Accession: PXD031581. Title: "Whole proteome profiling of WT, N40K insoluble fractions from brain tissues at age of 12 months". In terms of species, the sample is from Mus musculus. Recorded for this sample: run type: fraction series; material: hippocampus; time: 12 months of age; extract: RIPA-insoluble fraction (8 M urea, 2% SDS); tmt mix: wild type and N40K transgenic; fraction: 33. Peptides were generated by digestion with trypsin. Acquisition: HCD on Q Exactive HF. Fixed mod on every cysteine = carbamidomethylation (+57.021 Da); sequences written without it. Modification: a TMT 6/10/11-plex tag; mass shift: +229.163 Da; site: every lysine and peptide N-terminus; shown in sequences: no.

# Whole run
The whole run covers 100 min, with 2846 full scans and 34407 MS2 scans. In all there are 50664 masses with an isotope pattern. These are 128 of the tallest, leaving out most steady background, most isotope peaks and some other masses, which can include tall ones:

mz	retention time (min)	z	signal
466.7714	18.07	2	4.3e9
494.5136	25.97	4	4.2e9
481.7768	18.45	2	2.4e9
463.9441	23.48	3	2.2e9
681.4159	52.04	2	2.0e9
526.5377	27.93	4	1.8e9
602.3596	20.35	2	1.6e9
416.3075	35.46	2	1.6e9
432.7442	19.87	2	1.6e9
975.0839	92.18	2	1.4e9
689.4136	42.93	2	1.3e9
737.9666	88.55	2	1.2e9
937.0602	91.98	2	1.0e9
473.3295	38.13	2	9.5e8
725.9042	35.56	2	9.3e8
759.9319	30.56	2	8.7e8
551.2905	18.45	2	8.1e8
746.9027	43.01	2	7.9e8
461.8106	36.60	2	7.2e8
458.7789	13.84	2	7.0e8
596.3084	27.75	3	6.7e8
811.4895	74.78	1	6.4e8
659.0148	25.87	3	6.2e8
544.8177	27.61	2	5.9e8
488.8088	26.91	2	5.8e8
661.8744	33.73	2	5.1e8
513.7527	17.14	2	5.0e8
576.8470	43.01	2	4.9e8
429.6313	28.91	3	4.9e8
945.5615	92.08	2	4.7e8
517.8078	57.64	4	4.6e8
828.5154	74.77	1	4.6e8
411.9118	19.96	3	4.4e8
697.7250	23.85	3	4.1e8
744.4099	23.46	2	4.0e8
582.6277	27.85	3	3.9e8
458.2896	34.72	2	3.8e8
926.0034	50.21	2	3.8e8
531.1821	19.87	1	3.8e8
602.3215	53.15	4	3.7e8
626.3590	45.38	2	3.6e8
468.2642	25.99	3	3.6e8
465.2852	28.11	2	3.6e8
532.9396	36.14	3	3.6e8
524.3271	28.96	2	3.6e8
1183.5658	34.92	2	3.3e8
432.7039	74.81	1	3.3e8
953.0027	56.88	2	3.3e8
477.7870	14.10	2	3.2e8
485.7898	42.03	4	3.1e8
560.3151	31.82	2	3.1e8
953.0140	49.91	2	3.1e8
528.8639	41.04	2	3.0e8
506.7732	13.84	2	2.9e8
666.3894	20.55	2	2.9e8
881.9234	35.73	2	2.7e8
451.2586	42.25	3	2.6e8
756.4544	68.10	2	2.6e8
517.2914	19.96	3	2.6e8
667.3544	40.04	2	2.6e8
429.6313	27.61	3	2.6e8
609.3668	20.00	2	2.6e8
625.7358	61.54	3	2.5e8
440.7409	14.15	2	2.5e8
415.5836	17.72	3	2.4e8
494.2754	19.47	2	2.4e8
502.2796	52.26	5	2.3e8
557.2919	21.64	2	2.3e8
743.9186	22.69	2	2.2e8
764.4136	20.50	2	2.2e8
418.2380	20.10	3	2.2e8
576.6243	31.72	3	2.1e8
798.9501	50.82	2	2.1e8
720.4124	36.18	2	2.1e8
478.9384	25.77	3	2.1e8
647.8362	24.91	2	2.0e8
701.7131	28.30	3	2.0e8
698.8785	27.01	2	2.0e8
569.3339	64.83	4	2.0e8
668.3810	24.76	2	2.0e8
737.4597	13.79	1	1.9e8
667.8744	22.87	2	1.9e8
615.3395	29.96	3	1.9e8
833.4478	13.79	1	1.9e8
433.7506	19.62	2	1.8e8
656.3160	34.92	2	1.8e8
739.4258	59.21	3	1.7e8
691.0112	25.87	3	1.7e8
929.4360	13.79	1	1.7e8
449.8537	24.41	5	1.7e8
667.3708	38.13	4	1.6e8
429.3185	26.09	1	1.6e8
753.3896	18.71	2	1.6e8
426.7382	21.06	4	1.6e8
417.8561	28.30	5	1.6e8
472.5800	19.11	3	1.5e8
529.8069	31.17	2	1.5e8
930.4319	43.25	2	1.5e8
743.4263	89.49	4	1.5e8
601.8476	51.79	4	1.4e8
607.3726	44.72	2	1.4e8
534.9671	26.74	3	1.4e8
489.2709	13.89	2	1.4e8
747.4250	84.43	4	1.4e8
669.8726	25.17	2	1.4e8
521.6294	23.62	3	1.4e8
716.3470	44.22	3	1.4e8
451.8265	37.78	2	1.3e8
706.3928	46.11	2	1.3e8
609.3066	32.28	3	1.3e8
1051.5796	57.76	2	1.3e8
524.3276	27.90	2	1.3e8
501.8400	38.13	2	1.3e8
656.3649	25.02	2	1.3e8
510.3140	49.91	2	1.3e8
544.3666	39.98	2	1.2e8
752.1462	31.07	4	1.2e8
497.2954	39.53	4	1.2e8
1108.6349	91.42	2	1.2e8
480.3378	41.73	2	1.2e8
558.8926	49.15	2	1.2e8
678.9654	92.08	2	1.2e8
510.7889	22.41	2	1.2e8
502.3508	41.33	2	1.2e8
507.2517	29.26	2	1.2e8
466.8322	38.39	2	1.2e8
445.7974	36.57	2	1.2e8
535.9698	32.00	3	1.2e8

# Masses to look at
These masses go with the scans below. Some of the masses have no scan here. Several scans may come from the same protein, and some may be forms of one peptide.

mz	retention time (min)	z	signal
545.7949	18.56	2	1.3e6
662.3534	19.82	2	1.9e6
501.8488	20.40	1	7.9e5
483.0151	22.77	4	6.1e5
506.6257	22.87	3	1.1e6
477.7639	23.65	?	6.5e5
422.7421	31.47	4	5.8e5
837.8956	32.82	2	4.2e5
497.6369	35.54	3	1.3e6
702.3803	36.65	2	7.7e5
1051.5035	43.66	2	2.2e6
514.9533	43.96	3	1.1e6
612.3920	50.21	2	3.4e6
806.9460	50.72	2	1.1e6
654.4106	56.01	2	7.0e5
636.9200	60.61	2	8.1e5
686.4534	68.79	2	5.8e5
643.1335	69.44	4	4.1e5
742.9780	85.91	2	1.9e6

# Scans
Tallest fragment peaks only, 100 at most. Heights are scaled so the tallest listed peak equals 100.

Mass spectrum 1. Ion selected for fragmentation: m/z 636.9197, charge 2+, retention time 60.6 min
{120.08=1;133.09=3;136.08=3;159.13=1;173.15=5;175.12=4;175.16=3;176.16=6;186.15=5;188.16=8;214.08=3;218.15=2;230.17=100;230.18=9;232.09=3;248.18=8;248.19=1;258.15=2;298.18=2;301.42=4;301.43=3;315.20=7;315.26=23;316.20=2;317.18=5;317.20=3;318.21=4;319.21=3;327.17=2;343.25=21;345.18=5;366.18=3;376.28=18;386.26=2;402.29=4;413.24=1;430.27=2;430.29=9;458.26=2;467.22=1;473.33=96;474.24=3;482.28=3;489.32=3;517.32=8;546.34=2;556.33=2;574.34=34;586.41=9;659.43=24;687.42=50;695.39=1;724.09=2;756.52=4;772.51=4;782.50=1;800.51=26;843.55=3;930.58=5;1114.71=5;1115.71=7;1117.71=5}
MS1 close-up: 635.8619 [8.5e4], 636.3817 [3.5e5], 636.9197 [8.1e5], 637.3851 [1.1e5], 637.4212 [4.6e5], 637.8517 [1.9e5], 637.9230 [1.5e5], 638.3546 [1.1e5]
Labelled peaks: int. SSG-H2O 214.08 | intact tag 230.17 | int. SSG 232.09 | int. SGL 258.15 | a1 315.26 | b1 343.25 | int. SSGL 345.18 | y1 376.28 | a2 402.29 | b2 430.29 | y2 473.33 | a3 489.32 | b3 517.32 | a4 546.34 | b4-H2O 556.33 | b4 574.34 | y3 586.41 | a5 659.43 | b5 687.42 | y5 756.52 | a6 772.51 | b6-H2O 782.50 | b6 800.51 | y6 843.55 | y7 930.58
Proposed peptide: LSSGLLPK, almost certain
Protein: Microtubule-associated serine/threonine-protein kinase 4 (Mast4, Q811L6)

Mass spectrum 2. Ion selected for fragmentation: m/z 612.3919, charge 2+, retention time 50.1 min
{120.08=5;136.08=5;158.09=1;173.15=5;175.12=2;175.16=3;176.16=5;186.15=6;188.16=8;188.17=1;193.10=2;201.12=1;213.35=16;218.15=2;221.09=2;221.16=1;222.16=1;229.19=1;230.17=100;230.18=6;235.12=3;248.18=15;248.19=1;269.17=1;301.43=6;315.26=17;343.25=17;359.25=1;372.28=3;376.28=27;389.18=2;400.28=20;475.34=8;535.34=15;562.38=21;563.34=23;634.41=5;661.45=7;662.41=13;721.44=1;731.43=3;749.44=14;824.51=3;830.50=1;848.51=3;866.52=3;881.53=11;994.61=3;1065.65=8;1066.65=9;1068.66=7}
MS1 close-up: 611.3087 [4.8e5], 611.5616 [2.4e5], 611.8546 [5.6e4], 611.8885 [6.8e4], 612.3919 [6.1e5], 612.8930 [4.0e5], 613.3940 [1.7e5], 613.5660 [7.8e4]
Labelled peaks: imm. Y 136.08 | int. GY-CO 193.10 | int. GY 221.09 | intact tag 230.17 | a1 315.26 | b1 343.25 | y1-NH3 359.25 | a2 372.28 | y1 376.28 | b2 400.28 | y2 475.34 | a3 535.34 | y3 562.38 | b3 563.34 | a4 634.41 | y4 661.45 | b4 662.41 | a5 721.44 | b5-H2O 731.43 | b5 749.44 | y5 824.51 | b6-H2O 830.50 | b6 848.51 | y6 881.53
Proposed peptide: LGYVSVK, almost certain
Protein: La-related protein 6 (Larp6, Q8BN59)

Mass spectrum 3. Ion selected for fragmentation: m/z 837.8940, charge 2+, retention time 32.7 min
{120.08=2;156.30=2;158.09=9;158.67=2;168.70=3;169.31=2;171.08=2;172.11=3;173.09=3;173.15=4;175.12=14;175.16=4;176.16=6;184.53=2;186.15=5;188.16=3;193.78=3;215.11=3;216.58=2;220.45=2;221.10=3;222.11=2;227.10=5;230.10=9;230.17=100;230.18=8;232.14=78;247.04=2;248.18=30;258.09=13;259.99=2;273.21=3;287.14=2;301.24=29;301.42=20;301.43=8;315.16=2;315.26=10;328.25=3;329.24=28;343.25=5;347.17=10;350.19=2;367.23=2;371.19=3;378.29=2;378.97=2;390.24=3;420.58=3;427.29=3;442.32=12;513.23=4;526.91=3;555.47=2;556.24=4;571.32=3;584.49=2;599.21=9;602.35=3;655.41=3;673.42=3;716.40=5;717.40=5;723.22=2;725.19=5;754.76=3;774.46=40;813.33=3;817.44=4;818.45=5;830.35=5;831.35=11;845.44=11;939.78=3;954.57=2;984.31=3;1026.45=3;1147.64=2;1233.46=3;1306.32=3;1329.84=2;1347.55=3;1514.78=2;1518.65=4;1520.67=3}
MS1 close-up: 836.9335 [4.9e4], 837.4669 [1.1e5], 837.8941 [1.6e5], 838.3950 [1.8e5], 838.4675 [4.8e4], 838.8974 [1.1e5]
Labelled peaks: y1-NH3 158.09 | y1 175.12 | y2-NH3 215.11 | intact tag 230.17 | y2 232.14 | a1 301.24 | b1 329.24 | y3 347.17 | b2 442.32 | y5-NH3 556.24 | int. PCPEN[+0.9840] 599.21 | b3 602.35 | b5 716.40 | y7-NH3 813.33 | a6 817.44 | y7 830.35 | b6 845.44 | y11 1233.46
Proposed peptide: VLCGGEPCPEN[+0.9840]GR, almost certain
Protein: Membrane-associated guanylate kinase, WW and PDZ domain-containing protein 2 (Magi2, Q9WVQ1)

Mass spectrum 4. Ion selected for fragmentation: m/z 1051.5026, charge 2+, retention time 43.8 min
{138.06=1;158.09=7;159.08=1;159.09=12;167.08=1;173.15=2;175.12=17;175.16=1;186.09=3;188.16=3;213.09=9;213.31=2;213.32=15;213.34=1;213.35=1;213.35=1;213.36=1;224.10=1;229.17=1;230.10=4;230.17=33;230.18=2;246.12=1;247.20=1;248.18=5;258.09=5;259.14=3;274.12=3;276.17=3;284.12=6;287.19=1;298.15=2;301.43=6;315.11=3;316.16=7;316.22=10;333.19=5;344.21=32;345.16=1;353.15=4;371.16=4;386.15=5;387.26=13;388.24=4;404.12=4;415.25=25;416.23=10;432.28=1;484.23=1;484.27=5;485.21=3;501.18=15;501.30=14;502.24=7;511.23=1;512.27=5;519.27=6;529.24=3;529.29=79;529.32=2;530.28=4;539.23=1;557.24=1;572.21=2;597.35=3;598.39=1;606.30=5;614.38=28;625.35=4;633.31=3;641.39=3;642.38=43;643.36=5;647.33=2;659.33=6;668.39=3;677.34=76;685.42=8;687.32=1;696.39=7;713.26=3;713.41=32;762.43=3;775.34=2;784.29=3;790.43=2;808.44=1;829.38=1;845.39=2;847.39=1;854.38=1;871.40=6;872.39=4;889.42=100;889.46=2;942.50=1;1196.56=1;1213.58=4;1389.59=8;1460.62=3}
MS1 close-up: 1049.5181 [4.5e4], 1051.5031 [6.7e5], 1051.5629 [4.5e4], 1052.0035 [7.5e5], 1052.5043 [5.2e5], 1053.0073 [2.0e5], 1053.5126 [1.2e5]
Labelled peaks: y1-NH3 158.09 | int. AS 159.08 | imm. W 159.09 | y1 175.12 | int. AN 186.09 | int. DP 213.09 | int. PC-CO 230.10 | intact tag 230.17 | int. SW-CO 246.12 | int. PC 258.09 | y2-NH3 259.14 | int. SW 274.12 | y2 276.17 | int. ADP 284.12 | int. PCG 315.11 | y3-NH3 316.16 | a1 316.22 | y3 333.19 | b1 344.21 | int. ASW 345.16 | int. PDAS 371.16 | int. APCG 386.15 | a2 387.26 | int. CGAD 404.12 | b2 415.25 | int. PCGAD 501.18 | a3 501.30 | y4-NH3 502.24 | b3-NH3 512.27 | y4 519.27 | y10-H2O^2 529.24 | b3 529.29 | int. PDASW 557.24 | y5 606.30 | a4 614.38 | b4-NH3 625.35 | b4 642.38 | y6-H2O 659.33 | y6 677.34 | a5 685.42 | b5-NH3 696.39 | b5 713.41 | y7-NH3 775.34 | y8-H2O 871.40 | y8-NH3 872.39 | y8 889.42 | b10-NH3 1196.56 | b10 1213.58 | y13 1389.59 | y14 1460.62
Proposed peptide: NANLAPCGADPDASWGTR, almost certain
Protein: Actin-binding LIM protein 2 (Ablim2, Q8BL65)

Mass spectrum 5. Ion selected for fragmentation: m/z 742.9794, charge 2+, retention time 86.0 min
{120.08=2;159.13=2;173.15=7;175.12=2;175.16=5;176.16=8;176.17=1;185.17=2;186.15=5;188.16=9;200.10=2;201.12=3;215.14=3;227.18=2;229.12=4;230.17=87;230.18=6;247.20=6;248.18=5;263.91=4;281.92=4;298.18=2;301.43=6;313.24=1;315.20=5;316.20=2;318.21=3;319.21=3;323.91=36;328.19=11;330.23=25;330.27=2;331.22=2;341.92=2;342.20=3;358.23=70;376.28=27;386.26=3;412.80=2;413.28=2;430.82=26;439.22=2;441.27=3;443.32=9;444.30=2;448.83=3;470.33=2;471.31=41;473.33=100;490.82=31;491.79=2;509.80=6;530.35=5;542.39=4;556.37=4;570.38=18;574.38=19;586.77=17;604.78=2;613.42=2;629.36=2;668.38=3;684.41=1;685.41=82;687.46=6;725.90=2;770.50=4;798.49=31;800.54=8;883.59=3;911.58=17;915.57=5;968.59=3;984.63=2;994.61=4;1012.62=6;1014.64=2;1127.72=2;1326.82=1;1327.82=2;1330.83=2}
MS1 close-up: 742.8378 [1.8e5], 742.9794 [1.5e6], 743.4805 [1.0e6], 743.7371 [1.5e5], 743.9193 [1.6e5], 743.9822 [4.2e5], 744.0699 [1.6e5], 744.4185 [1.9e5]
Labelled peaks: int. DL-CO 201.12 | int. LT 215.14 | int. LL 227.18 | int. DL 229.12 | intact tag 230.17 | int. LVD 328.19 | a1 330.23 | int. DLL 342.20 | b1 358.23 | y1 376.28 | int. LVDL 441.27 | a2 443.32 | b2 471.31 | y2 473.33 | a3 542.39 | y3-H2O 556.37 | b3 570.38 | y3 574.38 | b4-NH3 668.38 | b4 685.41 | y4 687.46 | a5 770.50 | b5 798.49 | y5 800.54 | a6 883.59 | b6 911.58 | y6 915.57 | a7 984.63 | b7-H2O 994.61 | b7 1012.62 | y7 1014.64 | y8 1127.72
Proposed peptide: QLVDLLTPK, almost certain
Protein: IQ calmodulin-binding motif-containing protein 1 (Iqcb1, Q8BP00)

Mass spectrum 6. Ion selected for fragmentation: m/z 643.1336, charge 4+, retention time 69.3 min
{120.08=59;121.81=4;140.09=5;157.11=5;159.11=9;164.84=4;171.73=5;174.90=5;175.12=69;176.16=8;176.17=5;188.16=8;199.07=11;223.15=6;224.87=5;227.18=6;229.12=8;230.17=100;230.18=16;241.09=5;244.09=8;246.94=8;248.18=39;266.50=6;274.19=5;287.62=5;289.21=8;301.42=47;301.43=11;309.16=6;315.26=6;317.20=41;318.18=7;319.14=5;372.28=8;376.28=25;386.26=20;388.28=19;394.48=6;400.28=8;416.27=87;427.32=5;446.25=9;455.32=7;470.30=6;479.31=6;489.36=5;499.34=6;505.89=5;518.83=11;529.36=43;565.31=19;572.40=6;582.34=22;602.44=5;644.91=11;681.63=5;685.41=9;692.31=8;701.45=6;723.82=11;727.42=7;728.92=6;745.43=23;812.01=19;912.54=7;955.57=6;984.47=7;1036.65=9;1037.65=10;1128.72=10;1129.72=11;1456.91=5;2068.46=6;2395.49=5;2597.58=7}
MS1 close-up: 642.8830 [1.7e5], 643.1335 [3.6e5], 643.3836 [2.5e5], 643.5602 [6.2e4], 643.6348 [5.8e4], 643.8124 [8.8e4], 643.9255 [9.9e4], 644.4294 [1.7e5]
Labelled peaks: imm. F 120.08 | y1-H2O 157.11 | y1 175.12 | int. LL 227.18 | int. LD 229.12 | intact tag 230.17 | y2 274.19 | a1 289.21 | int. PPN 309.16 | b1 317.20 | int. GFL 318.18 | int. NGF 319.14 | a2 388.28 | b2 416.27 | int. PK-CO 427.32 | int. PK 455.32 | y6^2 470.30 | y7^2 518.83 | b3 529.36 | y5-NH3 565.31 | y5 582.34 | y9-NH3^2 644.91 | y10-NH3^2 701.45 | b5-H2O 727.42 | b5 745.43 | y12^2 812.01 | y14^2 912.54 | y7 1036.65 | y7+i 1037.65
Proposed peptide: SVLDTSNGFLLRPKPPNVR at M+1, almost certain
Protein: Cilia- and flagella-associated protein 97 (Cfap97, Q6ZPR1)

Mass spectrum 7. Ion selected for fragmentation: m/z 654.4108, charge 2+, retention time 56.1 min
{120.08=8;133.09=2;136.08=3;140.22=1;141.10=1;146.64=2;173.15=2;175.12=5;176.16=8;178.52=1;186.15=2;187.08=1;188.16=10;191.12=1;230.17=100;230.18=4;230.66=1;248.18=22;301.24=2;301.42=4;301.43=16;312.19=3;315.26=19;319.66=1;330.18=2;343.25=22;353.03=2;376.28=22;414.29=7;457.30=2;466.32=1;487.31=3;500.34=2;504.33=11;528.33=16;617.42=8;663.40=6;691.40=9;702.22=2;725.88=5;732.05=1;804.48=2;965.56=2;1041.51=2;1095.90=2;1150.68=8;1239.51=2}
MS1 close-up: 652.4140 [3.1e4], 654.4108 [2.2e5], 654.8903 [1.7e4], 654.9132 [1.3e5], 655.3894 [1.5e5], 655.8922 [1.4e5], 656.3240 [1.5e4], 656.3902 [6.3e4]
Labelled peaks: imm. Y 136.08 | intact tag 230.17 | a1 315.26 | b1 343.25 | y1 376.28 | b2 414.29 | y2-NH3 487.31 | a3 500.34 | y2 504.33 | b3 528.33 | y3 617.42 | a4 663.40 | b4 691.40 | b5 804.48 | y6 965.56
Proposed peptide: LANYLQK, almost certain

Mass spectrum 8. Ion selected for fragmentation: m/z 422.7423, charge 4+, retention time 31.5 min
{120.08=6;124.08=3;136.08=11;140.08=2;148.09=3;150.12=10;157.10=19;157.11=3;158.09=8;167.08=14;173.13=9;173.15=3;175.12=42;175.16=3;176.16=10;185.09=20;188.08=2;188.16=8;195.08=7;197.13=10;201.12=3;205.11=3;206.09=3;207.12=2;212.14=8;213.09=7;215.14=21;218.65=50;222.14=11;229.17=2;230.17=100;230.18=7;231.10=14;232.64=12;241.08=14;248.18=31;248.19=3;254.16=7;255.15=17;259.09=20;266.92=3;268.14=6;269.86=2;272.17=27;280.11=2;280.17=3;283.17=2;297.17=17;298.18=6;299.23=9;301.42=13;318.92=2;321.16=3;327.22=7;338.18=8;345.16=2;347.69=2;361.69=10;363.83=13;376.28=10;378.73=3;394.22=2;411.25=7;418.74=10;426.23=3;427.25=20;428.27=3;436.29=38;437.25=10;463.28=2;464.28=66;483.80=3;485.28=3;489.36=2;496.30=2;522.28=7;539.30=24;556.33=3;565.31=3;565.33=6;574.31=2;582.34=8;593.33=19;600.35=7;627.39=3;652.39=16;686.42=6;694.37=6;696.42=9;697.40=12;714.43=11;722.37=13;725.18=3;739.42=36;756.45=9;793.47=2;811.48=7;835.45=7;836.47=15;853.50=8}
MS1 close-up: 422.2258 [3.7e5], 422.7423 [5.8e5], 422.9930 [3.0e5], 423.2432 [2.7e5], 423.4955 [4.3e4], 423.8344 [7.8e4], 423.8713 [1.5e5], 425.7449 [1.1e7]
Labelled peaks: int. PS-CO 157.10 | y1-H2O 157.11 | y1-NH3 158.09 | int. PS-H2O 167.08 | int. SL-CO 173.13 | y1 175.12 | int. PS 185.09 | int. SL 201.12 | intact tag 230.17 | int. EE-CO 231.10 | b2^2 232.64 | int. EE-H2O 241.08 | y2-H2O 254.16 | y2-NH3 255.15 | int. EE 259.09 | y2 272.17 | int. LPS-H2O 280.17 | b3^2 297.17 | int. LPS 298.18 | a1 299.23 | b1 327.22 | b4^2 361.69 | y6^2 378.73 | y3-NH3 411.25 | y7-NH3^2 418.74 | int. PSLQ 426.23 | y7^2 427.25 | y3 428.27 | a2 436.29 | b2 464.28 | y8^2 483.80 | int. SLQR 485.28 | y4-NH3 539.30 | y4 556.33 | a3 565.33 | int. PSLQR 582.34 | b3 593.33 | y5-NH3 652.39 | a4 694.37 | b4 722.37 | y6-NH3 739.42 | y6 756.45 | b5 835.45 | y7-NH3 836.47 | y7 853.50
Proposed peptide: PHEELPSLQRPR, almost certain
Protein: Ras GTPase-activating-like protein IQGAP2 (Iqgap2, Q3UQ44)

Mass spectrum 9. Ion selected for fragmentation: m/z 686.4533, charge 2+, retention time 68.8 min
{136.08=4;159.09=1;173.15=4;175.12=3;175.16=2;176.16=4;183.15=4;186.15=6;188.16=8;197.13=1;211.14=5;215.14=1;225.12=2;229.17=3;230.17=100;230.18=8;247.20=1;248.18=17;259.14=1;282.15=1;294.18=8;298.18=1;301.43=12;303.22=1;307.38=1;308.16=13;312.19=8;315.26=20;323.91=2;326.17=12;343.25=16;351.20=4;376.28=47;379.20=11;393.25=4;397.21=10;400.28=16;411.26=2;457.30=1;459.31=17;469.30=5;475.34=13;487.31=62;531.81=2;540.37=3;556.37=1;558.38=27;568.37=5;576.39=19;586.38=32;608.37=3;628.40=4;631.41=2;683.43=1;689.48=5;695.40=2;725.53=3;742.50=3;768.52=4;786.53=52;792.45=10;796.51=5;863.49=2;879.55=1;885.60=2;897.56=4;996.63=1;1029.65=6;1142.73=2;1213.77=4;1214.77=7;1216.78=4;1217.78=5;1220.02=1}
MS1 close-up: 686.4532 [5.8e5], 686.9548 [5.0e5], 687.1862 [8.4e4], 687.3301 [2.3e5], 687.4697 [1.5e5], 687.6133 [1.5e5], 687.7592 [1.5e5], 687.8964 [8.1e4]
Labelled peaks: int. PL-CO 183.15 | int. VP 197.13 | int. PL 211.14 | int. LT 215.14 | intact tag 230.17 | int. PLT-H2O 294.18 | int. PLT 312.19 | a1 315.26 | b1 343.25 | y1 376.28 | b2 400.28 | int. VPLT 411.26 | a3 459.31 | b3-H2O 469.30 | y2 475.34 | b3 487.31 | y3-H2O 558.38 | b4-H2O 568.37 | y3 576.39 | b4 586.38 | b5 683.43 | y4 689.48 | y5-H2O 768.52 | y5 786.53 | b6 796.51 | b7-H2O 879.55 | y6 885.60 | b7 897.56 | b8 996.63 | y8 1029.65
Proposed peptide: LGSVPLTVK, almost certain
Protein: TRPM8 channel-associated factor 1 (Tcaf1, Q8BNE1)

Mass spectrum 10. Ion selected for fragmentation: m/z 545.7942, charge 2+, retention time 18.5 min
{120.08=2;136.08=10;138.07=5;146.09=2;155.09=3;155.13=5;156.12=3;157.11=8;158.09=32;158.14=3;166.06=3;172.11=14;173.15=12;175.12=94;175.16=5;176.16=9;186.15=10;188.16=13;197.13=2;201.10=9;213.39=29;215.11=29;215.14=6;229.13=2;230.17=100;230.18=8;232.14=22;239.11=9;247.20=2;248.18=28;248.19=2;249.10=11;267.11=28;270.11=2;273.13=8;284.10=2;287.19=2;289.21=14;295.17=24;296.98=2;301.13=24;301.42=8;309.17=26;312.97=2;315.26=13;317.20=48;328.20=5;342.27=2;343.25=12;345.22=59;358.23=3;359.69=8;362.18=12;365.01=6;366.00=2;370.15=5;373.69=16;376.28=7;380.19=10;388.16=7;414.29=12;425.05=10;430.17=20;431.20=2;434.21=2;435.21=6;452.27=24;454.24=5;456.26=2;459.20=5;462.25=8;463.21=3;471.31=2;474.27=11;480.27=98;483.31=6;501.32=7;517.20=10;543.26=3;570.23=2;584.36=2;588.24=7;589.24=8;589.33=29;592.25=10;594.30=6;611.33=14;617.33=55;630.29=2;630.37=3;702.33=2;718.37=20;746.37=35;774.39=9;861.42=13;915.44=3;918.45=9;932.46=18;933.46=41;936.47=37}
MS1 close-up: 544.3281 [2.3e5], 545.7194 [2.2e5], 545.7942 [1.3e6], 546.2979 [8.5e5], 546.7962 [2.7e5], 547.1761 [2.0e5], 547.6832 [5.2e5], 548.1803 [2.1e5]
Labelled peaks: imm. Y 136.08 | y1-H2O 157.11 | y1-NH3 158.09 | y1 175.12 | y2-NH3 215.11 | intact tag 230.17 | y2 232.14 | int. HE-CO 239.11 | int. HE-H2O 249.10 | int. HE 267.11 | int. YH-CO 273.13 | a1 289.21 | int. YH 301.13 | b1 317.20 | y3-NH3 328.20 | y3 345.22 | int. HEI-H2O 362.18 | b4^2 373.69 | int. HEI 380.19 | int. YHE 430.17 | a2 452.27 | y4-H2O 456.26 | b2-H2O 462.25 | y4 474.27 | b2 480.27 | int. YHEI 543.26 | a3 589.33 | y5-NH3 594.30 | y5 611.33 | b3 617.33 | a4 718.37 | b4 746.37 | y6 774.39
Proposed peptide: SYHEIGR, almost certain
Protein: Electrogenic sodium bicarbonate cotransporter 1 (Slc4a4, O88343)

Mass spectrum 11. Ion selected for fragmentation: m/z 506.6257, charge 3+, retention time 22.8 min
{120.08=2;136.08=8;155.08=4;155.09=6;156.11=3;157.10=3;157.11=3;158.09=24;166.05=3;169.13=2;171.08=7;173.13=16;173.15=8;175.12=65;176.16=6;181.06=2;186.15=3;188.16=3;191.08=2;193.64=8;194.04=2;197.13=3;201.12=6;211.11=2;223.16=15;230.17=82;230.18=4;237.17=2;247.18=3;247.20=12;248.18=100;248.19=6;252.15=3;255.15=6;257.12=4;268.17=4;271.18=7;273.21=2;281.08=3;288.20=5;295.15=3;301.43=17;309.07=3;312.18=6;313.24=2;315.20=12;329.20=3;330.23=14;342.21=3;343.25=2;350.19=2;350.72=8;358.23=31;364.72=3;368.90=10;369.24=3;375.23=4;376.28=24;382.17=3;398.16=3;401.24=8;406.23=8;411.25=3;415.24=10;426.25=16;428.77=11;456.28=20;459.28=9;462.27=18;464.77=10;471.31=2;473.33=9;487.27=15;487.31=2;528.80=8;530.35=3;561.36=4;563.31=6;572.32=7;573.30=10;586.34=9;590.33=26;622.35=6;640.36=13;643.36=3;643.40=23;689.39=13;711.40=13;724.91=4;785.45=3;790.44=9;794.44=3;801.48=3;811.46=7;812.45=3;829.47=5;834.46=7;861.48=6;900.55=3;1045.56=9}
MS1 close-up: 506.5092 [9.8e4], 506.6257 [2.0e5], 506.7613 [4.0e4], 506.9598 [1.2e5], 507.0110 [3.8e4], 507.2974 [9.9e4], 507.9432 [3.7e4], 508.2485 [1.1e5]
Labelled peaks: y1-H2O 157.11 | y1-NH3 158.09 | y1 175.12 | b1^2 193.64 | intact tag 230.17 | y2-NH3 271.18 | y2 288.20 | b4^2 329.20 | b5^2 364.72 | y3 375.23 | b6-H2O^2 406.23 | b6^2 415.24 | b2-NH3 456.28 | y4 462.27 | b7^2 464.77 | b8^2 528.80 | b9-H2O^2 563.31 | b9^2 572.32 | y5-NH3 573.30 | y5 590.33 | b4-NH3 640.36 | y6 689.39 | b5-NH3 711.40 | y7 790.44 | a6 801.48 | b6-H2O 811.46 | b6-NH3 812.45 | b6 829.47 | y8 861.48 | y10 1045.56
Proposed peptide: RSPSATVQSSLR, almost certain
Protein: Microtubule-associated serine/threonine-protein kinase 4 (Mast4, Q811L6)

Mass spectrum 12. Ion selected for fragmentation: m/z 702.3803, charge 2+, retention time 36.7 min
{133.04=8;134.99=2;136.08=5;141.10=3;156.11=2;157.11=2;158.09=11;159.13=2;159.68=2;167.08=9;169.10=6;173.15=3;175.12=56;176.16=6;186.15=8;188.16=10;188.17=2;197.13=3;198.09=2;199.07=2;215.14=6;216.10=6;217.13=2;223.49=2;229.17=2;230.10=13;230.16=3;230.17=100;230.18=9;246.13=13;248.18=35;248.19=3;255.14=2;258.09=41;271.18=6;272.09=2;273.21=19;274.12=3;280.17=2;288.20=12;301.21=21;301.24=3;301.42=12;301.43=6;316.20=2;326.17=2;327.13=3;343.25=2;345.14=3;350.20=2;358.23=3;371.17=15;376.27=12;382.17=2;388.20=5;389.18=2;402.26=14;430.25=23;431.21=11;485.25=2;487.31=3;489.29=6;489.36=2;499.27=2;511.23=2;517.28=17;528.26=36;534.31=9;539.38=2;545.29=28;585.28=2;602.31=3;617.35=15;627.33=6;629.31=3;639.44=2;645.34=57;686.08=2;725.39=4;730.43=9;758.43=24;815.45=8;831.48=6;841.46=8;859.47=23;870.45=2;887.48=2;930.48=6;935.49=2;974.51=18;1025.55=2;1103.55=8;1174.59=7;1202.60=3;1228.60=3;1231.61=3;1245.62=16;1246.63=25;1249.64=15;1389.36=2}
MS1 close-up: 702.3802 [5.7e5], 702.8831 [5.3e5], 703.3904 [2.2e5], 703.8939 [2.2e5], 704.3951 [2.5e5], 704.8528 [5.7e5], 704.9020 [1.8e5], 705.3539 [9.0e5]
Labelled peaks: imm. C(cam) 133.04 | y1-H2O 157.11 | y1-NH3 158.09 | y1 175.12 | int. LT-H2O 197.13 | int. SQ-H2O 198.09 | int. LT 215.14 | int. SQ 216.10 | int. PC-CO 230.10 | intact tag 230.17 | int. CI-CO 246.13 | int. PC 258.09 | y2-NH3 271.18 | a1 273.21 | int. CI 274.12 | y2 288.20 | b1 301.21 | int. ESQ-H2O 327.13 | int. ESQ 345.14 | int. PCI 371.17 | a2 402.26 | b2 430.25 | y3-NH3 431.21 | a3 489.29 | b3-H2O 499.27 | b3 517.28 | y4-NH3 528.26 | y4 545.29 | a4 617.35 | b4-H2O 627.33 | y5-NH3 629.31 | b4 645.34 | a5 730.43 | b5 758.43 | a6 831.48 | b6-H2O 841.46 | b6 859.47 | y7-NH3 870.45 | y7 887.48 | y8 974.51 | y9 1103.55
Proposed peptide: AESQLTPCIR, almost certain
Protein: BTB/POZ domain-containing protein 10 (Btbd10, Q80X66)

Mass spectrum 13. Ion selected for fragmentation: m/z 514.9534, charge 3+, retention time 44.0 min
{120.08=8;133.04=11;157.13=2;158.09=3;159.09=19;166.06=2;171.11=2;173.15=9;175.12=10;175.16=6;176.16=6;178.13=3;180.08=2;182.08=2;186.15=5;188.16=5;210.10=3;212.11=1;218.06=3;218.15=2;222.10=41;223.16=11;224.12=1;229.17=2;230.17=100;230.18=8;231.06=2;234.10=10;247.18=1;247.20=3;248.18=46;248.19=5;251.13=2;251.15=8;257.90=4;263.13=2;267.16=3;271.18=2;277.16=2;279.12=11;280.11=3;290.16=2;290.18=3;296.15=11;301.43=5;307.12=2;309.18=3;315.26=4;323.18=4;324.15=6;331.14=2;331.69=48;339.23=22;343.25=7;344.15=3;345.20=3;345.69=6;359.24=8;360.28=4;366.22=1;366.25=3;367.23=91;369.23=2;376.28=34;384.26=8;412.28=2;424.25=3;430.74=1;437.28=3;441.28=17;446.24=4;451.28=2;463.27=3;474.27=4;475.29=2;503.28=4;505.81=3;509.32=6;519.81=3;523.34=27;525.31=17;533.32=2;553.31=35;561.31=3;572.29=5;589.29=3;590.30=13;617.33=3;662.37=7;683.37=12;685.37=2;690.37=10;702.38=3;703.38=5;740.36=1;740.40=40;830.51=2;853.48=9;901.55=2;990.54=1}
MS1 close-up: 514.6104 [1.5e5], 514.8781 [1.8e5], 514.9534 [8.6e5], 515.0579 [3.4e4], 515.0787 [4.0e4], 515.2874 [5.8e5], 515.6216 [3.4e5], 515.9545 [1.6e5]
Labelled peaks: imm. F 120.08 | imm. C(cam) 133.04 | imm. W 159.09 | intact tag 230.17 | b2^2 277.16 | int. LGC 331.14 | a1 339.23 | b3^2 345.69 | b1 367.23 | y1 376.28 | b5^2 430.74 | y2 523.34 | a2 525.31 | b2 553.31 | a3 662.37 | y3 683.37 | b3 690.37 | y4 740.40 | y5 853.48 | y6 990.54
Proposed peptide: HWHLGCFK, almost certain
Protein: Actin-binding LIM protein 2 (Ablim2, Q8BL65)

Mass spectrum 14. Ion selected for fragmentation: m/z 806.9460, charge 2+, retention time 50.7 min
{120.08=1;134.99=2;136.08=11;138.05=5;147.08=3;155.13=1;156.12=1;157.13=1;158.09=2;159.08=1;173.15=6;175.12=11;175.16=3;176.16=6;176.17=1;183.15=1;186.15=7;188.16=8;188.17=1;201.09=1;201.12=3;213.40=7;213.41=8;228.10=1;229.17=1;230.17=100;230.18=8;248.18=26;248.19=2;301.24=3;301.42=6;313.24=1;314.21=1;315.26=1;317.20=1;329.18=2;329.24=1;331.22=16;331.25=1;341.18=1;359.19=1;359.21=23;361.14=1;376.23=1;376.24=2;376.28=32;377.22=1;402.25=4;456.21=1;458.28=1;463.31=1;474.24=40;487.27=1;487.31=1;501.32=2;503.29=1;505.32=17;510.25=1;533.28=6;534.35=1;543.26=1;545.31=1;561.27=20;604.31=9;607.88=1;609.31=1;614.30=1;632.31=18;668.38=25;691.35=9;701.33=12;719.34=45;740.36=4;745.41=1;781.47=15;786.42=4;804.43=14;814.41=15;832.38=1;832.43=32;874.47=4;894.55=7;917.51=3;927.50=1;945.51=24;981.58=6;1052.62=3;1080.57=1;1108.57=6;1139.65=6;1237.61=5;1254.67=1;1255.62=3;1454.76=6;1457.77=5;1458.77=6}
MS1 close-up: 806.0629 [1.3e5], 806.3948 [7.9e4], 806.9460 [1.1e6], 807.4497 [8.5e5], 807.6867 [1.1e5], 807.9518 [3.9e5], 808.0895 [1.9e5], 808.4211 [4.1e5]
Labelled peaks: imm. Y 136.08 | int. SA 159.08 | int. SL 201.12 | intact tag 230.17 | int. SLL 314.21 | a1 331.22 | int. SASL 359.19 | b1 359.21 | int. DSAS 361.14 | y1 376.28 | b2 474.24 | y2-H2O 487.31 | y2 505.32 | a3 533.28 | b3-H2O 543.26 | b3 561.27 | a4 604.31 | b4-H2O 614.30 | b4 632.31 | y3 668.38 | a5 691.35 | b5-H2O 701.33 | b5 719.34 | y4 781.47 | a6 804.43 | b6-H2O 814.41 | b6 832.43 | y5 894.55 | a7 917.51 | b7-H2O 927.50 | b7 945.51 | y6 981.58 | y7 1052.62 | a8 1080.57 | b8 1108.57 | y8 1139.65 | b9 1237.61 | y9 1254.67
Proposed peptide: EDSASLLYEK, almost certain
Protein: Microtubule-associated serine/threonine-protein kinase 4 (Mast4, Q811L6)

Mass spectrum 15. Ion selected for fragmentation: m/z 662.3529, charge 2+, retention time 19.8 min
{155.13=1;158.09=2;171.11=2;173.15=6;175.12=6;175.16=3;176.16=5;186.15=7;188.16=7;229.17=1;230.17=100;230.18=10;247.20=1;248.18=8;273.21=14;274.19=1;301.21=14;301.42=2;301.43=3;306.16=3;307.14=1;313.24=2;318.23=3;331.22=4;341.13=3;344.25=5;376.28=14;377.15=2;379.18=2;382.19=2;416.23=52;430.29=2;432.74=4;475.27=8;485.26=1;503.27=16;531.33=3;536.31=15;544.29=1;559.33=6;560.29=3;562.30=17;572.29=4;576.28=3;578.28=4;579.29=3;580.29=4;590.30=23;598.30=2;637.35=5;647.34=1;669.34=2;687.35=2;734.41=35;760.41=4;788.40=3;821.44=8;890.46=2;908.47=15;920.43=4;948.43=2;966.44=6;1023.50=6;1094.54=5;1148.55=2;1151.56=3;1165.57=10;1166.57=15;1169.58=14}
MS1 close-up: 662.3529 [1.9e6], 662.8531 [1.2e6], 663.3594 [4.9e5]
Labelled peaks: intact tag 230.17 | a1 273.21 | b1 301.21 | y1 376.28 | b2 416.23 | a3 475.27 | b3-H2O 485.26 | b3 503.27 | y2 536.31 | a4 562.30 | b4-H2O 572.29 | b4 590.30 | y3 637.35 | b5-H2O 669.34 | b5 687.35 | y4 734.41 | a6 760.41 | b6 788.40 | y5 821.44 | y6-H2O 890.46 | y6 908.47 | a7 920.43 | b7 948.43 | y7 1023.50
Proposed peptide: ADSSPTCK, almost certain
Protein: FXYD domain-containing ion transport regulator (Fxyd7, Q6P8R9)

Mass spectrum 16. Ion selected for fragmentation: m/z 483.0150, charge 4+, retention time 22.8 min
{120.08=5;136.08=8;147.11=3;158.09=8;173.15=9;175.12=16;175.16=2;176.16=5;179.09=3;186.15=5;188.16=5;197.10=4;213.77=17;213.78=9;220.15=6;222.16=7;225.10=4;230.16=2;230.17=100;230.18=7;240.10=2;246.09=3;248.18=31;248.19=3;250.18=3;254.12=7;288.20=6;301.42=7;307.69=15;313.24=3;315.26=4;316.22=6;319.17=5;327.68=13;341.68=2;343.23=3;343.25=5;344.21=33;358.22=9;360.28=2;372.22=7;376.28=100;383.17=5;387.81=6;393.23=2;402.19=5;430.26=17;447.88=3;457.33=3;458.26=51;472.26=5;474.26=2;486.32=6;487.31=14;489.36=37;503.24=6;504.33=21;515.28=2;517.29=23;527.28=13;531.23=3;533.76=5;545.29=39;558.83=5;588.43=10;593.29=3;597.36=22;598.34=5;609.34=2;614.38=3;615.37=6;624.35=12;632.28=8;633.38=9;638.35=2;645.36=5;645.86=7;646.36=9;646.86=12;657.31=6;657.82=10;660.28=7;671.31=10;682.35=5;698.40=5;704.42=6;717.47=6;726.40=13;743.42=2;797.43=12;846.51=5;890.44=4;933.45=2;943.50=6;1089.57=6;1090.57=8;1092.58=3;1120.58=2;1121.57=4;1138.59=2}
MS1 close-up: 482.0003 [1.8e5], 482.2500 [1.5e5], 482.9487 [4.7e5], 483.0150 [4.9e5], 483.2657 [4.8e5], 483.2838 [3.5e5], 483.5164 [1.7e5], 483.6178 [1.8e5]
Labelled peaks: intact tag 230.17 | a1 316.22 | b4^2 341.68 | b1 344.21 | y1 376.28 | int. MNR 402.19 | a2 430.26 | b9^3 447.88 | b2 458.26 | y2 489.36 | a3 517.29 | b3-H2O 527.28 | int. MNRE 531.23 | b7-NH3^2 533.76 | b3 545.29 | y7^2 558.83 | y3 588.43 | y8^2 624.35 | b9^2 671.31 | b4 682.35 | y4 717.47 | y5 846.51
Proposed peptide: NNSHMNREEVIK, almost certain
Protein: THUMP domain-containing protein 1 (Thumpd1, Q99J36)
Likely interfering peptide: LRDEAEQK (3+, m/z 482.95): y2 504.33 | b3 614.38 | y3 633.38 | y4 704.42 | b4 743.42 | b6 943.50

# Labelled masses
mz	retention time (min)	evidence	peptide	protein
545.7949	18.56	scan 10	SYHEIGR	Slc4a4
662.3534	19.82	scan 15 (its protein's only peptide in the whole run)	ADSSPTCK	Fxyd7 (rests on one peptide)
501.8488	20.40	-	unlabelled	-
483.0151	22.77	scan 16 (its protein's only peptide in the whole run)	NNSHMNREEVIK	Thumpd1 (rests on one peptide)
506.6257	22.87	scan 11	RSPSATVQSSLR	Mast4
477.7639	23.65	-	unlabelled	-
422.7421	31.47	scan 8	PHEELPSLQRPR	Iqgap2
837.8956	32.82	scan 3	VLCGGEPCPEN[+0.9840]GR	Magi2
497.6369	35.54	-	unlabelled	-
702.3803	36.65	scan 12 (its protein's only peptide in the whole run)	AESQLTPCIR	Btbd10 (rests on one peptide)
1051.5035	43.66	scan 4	NANLAPCGADPDASWGTR	Ablim2
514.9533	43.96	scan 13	HWHLGCFK	Ablim2
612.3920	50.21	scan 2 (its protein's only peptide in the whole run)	LGYVSVK	Larp6 (rests on one peptide)
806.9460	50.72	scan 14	EDSASLLYEK	Mast4
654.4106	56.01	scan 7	LANYLQK	-
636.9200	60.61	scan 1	LSSGLLPK	Mast4
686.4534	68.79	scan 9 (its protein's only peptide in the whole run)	LGSVPLTVK	Tcaf1 (rests on one peptide)
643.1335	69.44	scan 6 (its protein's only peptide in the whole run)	SVLDTSNGFLLRPKPPNVR at M+1	Cfap97 (rests on one peptide)
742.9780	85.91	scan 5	QLVDLLTPK	Iqcb1

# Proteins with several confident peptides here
- Scans 1, 11 and 14: 3 peptides of Microtubule-associated serine/threonine-protein kinase 4 (Mast4, Q811L6). These scans cover residues 969-976, 2051-2060 and 2436-2447 of its 2618 residues.
- Scans 4 and 13: 2 peptides of Actin-binding LIM protein 2 (Ablim2, Q8BL65). These scans cover residues 172-179 and 528-545 of its 612 residues.